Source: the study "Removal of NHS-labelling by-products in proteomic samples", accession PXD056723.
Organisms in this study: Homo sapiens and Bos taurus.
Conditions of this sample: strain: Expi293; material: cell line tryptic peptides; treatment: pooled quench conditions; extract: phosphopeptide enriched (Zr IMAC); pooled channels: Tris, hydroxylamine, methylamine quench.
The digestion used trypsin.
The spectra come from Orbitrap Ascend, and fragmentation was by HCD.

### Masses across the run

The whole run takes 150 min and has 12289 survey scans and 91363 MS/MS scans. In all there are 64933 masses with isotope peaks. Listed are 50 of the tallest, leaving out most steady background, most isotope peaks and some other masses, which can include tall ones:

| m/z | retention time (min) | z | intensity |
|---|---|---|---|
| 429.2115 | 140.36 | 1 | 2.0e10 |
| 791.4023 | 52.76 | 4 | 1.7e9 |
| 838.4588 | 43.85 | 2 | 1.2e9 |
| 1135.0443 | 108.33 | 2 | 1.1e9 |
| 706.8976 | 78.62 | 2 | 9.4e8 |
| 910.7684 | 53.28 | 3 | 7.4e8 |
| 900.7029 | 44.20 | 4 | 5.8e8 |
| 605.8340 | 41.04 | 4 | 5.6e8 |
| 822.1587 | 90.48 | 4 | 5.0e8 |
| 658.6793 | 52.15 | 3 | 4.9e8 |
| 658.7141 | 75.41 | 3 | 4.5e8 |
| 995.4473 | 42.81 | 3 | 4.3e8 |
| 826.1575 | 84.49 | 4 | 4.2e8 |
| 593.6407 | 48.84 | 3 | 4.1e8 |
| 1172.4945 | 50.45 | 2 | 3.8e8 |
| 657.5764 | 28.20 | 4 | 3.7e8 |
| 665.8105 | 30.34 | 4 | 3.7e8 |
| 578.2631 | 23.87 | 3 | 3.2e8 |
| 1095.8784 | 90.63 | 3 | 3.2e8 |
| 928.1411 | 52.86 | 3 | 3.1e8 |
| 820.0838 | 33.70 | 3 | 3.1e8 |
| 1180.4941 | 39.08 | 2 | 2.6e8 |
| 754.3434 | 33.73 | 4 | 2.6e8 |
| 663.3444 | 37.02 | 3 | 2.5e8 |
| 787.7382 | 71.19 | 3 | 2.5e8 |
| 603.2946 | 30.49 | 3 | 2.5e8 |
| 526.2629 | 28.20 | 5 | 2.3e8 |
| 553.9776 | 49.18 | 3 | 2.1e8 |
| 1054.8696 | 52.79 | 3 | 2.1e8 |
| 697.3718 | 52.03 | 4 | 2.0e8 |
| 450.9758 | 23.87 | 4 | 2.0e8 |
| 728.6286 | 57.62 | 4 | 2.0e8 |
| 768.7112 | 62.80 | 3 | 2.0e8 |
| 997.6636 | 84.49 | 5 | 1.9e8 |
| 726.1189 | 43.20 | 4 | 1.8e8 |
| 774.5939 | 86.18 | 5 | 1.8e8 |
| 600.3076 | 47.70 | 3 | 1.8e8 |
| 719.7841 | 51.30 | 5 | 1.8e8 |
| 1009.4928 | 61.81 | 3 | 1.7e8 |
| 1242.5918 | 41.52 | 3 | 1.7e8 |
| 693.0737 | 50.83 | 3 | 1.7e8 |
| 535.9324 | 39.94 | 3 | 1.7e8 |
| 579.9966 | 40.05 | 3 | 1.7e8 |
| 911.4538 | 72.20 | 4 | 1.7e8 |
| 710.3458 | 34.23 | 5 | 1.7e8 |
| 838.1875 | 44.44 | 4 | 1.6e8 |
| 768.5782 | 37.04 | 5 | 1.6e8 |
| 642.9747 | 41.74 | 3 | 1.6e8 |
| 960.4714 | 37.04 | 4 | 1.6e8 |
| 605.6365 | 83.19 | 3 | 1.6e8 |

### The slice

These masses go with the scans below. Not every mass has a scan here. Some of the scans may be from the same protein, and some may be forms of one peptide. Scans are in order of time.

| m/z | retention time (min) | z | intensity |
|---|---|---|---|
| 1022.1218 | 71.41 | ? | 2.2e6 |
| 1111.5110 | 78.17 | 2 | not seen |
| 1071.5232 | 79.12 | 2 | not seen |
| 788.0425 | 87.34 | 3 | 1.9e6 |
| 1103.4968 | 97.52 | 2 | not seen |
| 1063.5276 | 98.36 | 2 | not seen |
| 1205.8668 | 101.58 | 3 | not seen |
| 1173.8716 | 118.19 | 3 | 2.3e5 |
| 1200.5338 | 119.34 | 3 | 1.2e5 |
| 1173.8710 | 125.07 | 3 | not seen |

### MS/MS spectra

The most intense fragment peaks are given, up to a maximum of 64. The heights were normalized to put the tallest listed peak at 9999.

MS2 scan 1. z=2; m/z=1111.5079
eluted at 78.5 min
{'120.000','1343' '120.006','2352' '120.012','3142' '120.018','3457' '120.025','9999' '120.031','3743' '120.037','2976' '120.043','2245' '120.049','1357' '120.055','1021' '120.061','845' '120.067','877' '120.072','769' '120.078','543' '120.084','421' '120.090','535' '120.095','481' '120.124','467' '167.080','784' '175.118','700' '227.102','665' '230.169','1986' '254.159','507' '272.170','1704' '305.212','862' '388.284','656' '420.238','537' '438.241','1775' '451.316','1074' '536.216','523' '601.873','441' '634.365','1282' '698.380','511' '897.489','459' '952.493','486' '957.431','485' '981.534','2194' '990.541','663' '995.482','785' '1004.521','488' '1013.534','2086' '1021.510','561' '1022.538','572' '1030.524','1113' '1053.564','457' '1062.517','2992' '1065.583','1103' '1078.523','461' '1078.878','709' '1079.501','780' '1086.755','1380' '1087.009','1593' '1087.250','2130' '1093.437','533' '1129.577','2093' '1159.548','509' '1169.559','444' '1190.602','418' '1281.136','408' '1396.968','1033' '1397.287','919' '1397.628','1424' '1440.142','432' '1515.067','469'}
Call: (+304.21)-M(+15.99)FVSSSGLPPS(+79.97)PVPS(+79.97)PR, strong
Protein: PABIR family member 2 (PABIR2, Q7Z309)
Fragment matches:
mz,ion
175.118,y1
272.170,y2
536.216,y4
1093.437,y9
698.380,b3
1129.577,b8
254.159,y2-H2O
438.241,y4-H3PO4
634.365,y6-H3PO4
952.493,b7-CH4SO
1065.583,b8-CH4SO
1062.517,parent-H3PO4^2+
120.078,imm. F
305.212,intact tag

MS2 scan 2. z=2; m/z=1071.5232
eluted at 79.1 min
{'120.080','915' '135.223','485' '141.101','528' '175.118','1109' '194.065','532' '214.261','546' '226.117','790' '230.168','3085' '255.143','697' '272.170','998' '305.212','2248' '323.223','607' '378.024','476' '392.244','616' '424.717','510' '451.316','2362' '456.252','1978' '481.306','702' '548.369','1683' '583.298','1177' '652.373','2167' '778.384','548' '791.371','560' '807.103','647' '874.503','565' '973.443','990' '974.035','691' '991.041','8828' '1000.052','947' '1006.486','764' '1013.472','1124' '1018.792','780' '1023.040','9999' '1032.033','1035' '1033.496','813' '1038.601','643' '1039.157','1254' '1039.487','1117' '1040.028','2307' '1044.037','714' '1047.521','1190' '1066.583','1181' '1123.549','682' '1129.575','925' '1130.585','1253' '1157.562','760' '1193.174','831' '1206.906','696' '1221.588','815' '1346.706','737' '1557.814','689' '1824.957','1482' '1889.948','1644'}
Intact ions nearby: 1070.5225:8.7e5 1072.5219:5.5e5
Against scan 1, the neutral mass is about 79.97 Da lighter. Shared peaks include scan 1's b8, y1 and y2. Moved by the same mass: scan 1's y4 to 456.252, y9 to 1013.472.
Call: (+304.21)-M(+15.99)FVSSSGLPPS(+79.97)PVPSPR, strong
Protein: PABIR family member 2 (PABIR2, Q7Z309)
Fragment matches:
mz,ion
175.118,y1
272.170,y2
456.252,y4
652.373,y6
1013.472,y9
1129.575,b8
255.143,y2-NH3
1346.706,y14-H3PO4
120.080,imm. F
305.212,intact tag
1130.585,b8 iso1

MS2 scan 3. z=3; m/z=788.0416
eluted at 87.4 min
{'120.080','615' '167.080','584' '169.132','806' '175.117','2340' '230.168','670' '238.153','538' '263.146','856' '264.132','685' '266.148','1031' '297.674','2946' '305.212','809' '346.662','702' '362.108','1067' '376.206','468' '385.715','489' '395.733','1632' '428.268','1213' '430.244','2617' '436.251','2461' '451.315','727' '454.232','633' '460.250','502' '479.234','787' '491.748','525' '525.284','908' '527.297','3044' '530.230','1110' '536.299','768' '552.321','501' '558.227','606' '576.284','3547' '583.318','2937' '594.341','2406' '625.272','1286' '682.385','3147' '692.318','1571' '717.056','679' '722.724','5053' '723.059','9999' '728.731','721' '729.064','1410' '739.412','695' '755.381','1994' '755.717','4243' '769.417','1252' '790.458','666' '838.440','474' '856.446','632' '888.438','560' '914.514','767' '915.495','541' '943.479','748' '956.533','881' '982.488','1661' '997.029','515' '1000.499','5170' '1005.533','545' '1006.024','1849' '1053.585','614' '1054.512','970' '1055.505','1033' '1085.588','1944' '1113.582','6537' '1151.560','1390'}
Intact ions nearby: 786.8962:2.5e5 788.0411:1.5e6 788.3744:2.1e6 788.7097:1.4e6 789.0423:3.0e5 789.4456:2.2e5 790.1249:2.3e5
Call: (+304.21)-MFVSSSGLPPS(+79.97)PVPS(+79.97)PRR, very strong
Protein: PABIR family member 2 (PABIR2, Q7Z309)
Fragment matches:
mz,ion
175.117,y1
428.268,y3
692.318,y5
346.662,y5^2+
888.438,y7
625.272,y10^2+
436.251,b1
583.318,b2
682.385,b3
769.417,b4
856.446,b5
943.479,b6
1000.499,b7
1113.582,b8
594.341,y5-H3PO4
297.674,y5-H3PO4^2+
790.458,y7-H3PO4
395.733,y7-H3PO4^2+
479.234,y8-H3PO4^2+
1054.512,y9-H3PO4
1151.560,y10-H3PO4
576.284,y10-H3PO4^2+
838.440,b5-H2O
982.488,b7-H2O
1085.588,a8
755.381,parent-H3PO4^3+
362.108,int PPS(+79.97)
558.227,int PPS(+79.97)PV
120.080,imm. F
305.212,intact tag
755.717,parent-H3PO4^3+ iso1

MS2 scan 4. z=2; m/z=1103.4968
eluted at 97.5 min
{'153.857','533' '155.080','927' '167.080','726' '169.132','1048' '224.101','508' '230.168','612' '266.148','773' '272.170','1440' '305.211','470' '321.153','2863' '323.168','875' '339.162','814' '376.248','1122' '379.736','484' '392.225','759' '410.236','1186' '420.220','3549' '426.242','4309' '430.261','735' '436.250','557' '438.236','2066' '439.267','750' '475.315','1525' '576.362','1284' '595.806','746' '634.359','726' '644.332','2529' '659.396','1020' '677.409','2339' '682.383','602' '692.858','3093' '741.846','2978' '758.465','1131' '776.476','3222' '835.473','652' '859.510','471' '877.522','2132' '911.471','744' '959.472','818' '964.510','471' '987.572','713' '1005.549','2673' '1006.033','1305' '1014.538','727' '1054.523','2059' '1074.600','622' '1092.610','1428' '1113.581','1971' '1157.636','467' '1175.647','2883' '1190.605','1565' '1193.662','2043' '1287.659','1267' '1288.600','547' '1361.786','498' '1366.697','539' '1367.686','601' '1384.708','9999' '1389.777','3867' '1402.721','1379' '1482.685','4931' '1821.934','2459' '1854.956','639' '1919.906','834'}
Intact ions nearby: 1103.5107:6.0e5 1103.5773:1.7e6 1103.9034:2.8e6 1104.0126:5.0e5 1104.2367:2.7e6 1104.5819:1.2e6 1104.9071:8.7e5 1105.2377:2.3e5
Compared with scan 3, the neutral mass is about 156.12 Da lighter. The peaks in common include scan 3's b1, b3 and b8.
Call: (+304.21)-MFVSSSGLPPS(+79.97)PVPS(+79.97)PR, strong
Protein: PABIR family member 2 (PABIR2, Q7Z309)
Fragment matches:
mz,ion
272.170,y2
436.250,b1
682.383,b3
1113.581,b8
634.359,y6-H3PO4
1054.523,parent-H3PO4^2+

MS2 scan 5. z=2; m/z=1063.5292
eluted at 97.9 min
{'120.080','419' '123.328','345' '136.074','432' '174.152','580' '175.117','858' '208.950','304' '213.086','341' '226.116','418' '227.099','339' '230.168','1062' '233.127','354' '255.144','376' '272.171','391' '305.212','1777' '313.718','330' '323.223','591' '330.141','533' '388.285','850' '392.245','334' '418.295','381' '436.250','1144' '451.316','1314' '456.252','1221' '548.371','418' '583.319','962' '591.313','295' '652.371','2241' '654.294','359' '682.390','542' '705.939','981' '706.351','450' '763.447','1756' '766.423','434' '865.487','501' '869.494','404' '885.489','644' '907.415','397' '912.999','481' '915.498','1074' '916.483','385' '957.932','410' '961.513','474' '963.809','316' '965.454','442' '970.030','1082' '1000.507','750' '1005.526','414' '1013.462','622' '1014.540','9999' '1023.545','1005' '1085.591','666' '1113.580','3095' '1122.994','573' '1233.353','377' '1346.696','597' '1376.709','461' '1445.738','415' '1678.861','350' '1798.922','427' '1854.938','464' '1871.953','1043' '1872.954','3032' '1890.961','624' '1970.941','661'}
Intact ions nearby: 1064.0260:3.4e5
Against scan 4, this peptide measures about 79.94 Da lighter. Shared peaks include that scan's b1, b3, b8 and y2.
Call: (+304.21)-MFVSSSGLPPS(+79.97)PVPSPR, very strong
Protein: PABIR family member 2 (PABIR2, Q7Z309)
Fragment matches:
mz,ion
175.117,y1
272.171,y2
456.252,y4
652.371,y6
1013.462,y9
436.250,b1
583.319,b2
682.390,b3
1000.507,b7
1113.580,b8
255.144,y2-NH3
915.498,y9-H3PO4
1085.591,y11-H3PO4
1346.696,y14-H3PO4
1445.738,y15-H3PO4
1376.709,b11-H3PO4
1014.540,parent-H3PO4^2+
120.080,imm. F
305.212,intact tag

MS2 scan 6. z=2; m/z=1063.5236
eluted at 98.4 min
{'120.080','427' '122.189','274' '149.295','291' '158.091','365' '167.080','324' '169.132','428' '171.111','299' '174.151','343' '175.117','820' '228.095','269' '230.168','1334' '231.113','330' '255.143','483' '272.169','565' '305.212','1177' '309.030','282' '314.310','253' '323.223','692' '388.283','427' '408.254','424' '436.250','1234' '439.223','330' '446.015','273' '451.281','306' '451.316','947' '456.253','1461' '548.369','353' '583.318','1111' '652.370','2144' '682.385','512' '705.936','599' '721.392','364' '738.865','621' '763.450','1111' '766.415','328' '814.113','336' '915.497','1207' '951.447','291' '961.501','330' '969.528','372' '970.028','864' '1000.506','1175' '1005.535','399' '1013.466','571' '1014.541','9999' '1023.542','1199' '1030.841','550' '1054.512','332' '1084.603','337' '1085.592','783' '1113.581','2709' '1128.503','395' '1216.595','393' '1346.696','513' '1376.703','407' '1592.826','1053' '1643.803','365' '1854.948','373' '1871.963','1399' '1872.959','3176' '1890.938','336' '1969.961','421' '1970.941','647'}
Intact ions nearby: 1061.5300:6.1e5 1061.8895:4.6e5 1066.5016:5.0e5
Same precursor as scan 5 and at about the same time. The peaks in common include scan 5's b3, b7, b8, y1, y2, y4, y6 and y9.
Call: (+304.21)-MFVSSSGLPPS(+79.97)PVPSPR, very strong
Protein: PABIR family member 2 (PABIR2, Q7Z309)
Fragment matches:
mz,ion
175.117,y1
272.169,y2
456.253,y4
652.370,y6
1013.466,y9
436.250,b1
583.318,b2
682.385,b3
1000.506,b7
1113.581,b8
158.091,y1-NH3
255.143,y2-NH3
439.223,y4-NH3
721.392,y7-H3PO4
915.497,y9-H3PO4
1085.592,y11-H3PO4
1346.696,y14-H3PO4
1592.826,y16-H3PO4
1376.703,b11-H3PO4
408.254,a1
1014.541,parent-H3PO4^2+
171.111,int GL
120.080,imm. F
305.212,intact tag

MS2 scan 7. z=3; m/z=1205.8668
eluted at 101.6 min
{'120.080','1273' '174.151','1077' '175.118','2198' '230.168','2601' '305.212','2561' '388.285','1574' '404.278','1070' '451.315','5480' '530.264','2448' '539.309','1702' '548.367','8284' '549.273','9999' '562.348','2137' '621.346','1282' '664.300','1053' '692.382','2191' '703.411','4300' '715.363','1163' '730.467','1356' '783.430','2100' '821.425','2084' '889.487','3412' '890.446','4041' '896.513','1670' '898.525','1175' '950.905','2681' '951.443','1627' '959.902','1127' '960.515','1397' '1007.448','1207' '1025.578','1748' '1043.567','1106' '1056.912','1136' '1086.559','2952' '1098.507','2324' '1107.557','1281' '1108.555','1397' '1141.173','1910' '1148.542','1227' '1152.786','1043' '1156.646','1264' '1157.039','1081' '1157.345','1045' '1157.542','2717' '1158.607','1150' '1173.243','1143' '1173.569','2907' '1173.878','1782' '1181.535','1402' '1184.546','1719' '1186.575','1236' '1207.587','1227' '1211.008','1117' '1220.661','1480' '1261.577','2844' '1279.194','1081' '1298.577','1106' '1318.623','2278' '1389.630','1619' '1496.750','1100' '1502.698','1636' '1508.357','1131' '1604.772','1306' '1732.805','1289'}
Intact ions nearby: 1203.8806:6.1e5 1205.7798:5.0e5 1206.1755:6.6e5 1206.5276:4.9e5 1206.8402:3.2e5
Call: (+304.21)-GSATAES(+79.97)PVAC(+57.02)SNSC(+57.02)SSFILM(+15.99)DDLS(+79.97)PK(+304.21), strong
Protein: PABIR family member 2 (PABIR2, Q7Z309)
Fragment matches:
mz,ion
451.315,y1
548.367,y2
715.363,y3
1318.623,y8
621.346,b4
692.382,b5
821.425,b6
1184.546,b9
730.467,y4-H3PO4
960.515,y6-H3PO4
1107.557,y7-H3PO4
890.446,b7-H3PO4
1086.559,b9-H3PO4
120.080,imm. F
305.212,intact tag
1108.555,y7-H3PO4 iso1

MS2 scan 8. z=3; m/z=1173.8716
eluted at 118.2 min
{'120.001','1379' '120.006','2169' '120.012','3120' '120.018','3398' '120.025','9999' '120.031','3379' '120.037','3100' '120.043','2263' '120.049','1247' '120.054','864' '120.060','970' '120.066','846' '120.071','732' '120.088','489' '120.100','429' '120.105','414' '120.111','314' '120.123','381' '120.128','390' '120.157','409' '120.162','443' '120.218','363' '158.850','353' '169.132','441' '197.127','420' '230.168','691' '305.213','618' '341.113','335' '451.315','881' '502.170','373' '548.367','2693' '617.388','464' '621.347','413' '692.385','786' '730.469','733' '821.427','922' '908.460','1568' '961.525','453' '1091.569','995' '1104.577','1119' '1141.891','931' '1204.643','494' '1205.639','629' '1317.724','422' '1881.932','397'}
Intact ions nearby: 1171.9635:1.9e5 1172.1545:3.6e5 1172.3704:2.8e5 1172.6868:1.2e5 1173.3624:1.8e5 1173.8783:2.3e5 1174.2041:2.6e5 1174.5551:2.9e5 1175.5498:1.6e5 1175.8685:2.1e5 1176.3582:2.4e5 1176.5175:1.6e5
Relative to scan 7, the neutral mass is about 95.99 Da lighter. Recurring here: that scan's b4, b5, b6, y1 and y2.
Call: (+304.21)-GSATAESPVAC(+57.02)SNSC(+57.02)SSFILMDDLS(+79.97)PK(+304.21), strong
Protein: PABIR family member 2 (PABIR2, Q7Z309)
Fragment matches:
mz,ion
451.315,y1
548.367,y2
621.347,b4
692.385,b5
821.427,b6
908.460,b7
1104.577,b9
617.388,y3-H3PO4
730.469,y4-H3PO4
1091.569,y7-H3PO4
1204.643,y8-H3PO4
1317.724,y9-H3PO4
305.213,intact tag
1205.639,y8-H3PO4 iso1

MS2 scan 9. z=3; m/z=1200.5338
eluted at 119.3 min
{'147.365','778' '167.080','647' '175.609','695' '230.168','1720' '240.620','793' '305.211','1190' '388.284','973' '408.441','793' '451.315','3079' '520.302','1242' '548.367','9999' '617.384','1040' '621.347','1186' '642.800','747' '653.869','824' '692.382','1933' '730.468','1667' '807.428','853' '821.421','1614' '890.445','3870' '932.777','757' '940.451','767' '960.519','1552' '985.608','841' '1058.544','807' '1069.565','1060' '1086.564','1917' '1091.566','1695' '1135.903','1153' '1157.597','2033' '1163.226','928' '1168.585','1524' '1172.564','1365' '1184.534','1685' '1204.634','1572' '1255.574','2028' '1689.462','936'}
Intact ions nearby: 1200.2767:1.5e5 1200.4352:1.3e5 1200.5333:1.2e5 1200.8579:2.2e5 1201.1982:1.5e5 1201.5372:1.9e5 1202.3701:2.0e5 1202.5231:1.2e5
Compared with scan 8, the neutral mass is about 79.99 Da heavier. The peaks in common include scan 8's b4, b5, b6, y1 and y2.
Call: (+304.21)-GSATAES(+79.97)PVAC(+57.02)SNSC(+57.02)SSFILMDDLS(+79.97)PK(+304.21), very strong
Protein: PABIR family member 2 (PABIR2, Q7Z309)
Fragment matches:
mz,ion
451.315,y1
548.367,y2
520.302,b3
621.347,b4
692.382,b5
821.421,b6
1184.534,b9
1255.574,b10
617.384,y3-H3PO4
730.468,y4-H3PO4
960.519,y6-H3PO4
1091.566,y7-H3PO4
1204.634,y8-H3PO4
890.445,b7-H3PO4
1086.564,b9-H3PO4
1157.597,b10-H3PO4
305.211,intact tag

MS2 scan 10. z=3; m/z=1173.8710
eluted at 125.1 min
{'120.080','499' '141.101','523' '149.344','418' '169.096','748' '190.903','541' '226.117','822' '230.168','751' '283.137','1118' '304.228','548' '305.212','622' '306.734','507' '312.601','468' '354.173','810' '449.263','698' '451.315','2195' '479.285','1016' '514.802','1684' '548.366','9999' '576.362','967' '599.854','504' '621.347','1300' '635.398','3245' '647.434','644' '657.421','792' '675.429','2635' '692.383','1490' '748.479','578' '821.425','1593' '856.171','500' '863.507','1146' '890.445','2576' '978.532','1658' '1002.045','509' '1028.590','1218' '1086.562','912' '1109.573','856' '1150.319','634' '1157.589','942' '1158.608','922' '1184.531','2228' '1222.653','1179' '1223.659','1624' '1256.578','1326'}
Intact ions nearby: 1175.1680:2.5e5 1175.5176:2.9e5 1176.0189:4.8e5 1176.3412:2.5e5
Same precursor as scan 8, but 7 min later. A modification may sit on another residue here, which would move the fragments between the two sites. The peaks in common include scan 8's b4, b5, b6, y1 and y2.
Call: (+304.21)-GSATAES(+79.97)PVAC(+57.02)SNSC(+57.02)SSFILMDDLSPK(+304.21), very strong
Protein: PABIR family member 2 (PABIR2, Q7Z309)
Fragment matches:
mz,ion
451.315,y1
548.366,y2
635.398,y3
748.479,y4
863.507,y5
978.532,y6
1109.573,y7
1222.653,y8
449.263,b2
621.347,b4
692.383,b5
821.425,b6
1184.531,b9
890.445,b7-H3PO4
1086.562,b9-H3PO4
120.080,imm. F
305.212,intact tag
1223.659,y8 iso1

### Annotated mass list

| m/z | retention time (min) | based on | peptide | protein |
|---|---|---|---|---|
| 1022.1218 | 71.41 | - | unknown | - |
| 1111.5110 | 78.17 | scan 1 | (+304.21)-M(+15.99)FVSSSGLPPS(+79.97)PVPS(+79.97)PR | PABIR2 |
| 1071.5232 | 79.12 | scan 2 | (+304.21)-M(+15.99)FVSSSGLPPS(+79.97)PVPSPR | PABIR2 |
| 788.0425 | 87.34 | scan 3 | (+304.21)-MFVSSSGLPPS(+79.97)PVPS(+79.97)PRR | PABIR2 |
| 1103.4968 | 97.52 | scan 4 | (+304.21)-MFVSSSGLPPS(+79.97)PVPS(+79.97)PR | PABIR2 |
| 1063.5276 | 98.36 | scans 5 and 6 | (+304.21)-MFVSSSGLPPS(+79.97)PVPSPR | PABIR2 |
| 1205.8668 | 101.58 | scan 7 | (+304.21)-GSATAES(+79.97)PVAC(+57.02)SNSC(+57.02)SSFILM(+15.99)DDLS(+79.97)PK(+304.21) | PABIR2 |
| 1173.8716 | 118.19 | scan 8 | (+304.21)-GSATAESPVAC(+57.02)SNSC(+57.02)SSFILMDDLS(+79.97)PK(+304.21) | PABIR2 |
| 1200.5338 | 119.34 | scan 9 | (+304.21)-GSATAES(+79.97)PVAC(+57.02)SNSC(+57.02)SSFILMDDLS(+79.97)PK(+304.21) | PABIR2 |
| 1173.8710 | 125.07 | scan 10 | (+304.21)-GSATAES(+79.97)PVAC(+57.02)SNSC(+57.02)SSFILMDDLSPK(+304.21) | PABIR2 |

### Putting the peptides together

- Scans 1, 2, 3, 4, 5, 6, 7, 8, 9 and 10: 3 peptides of PABIR family member 2 (PABIR2, Q7Z309). These scans cover residues 127-144 and 221-247 of its 247 residues.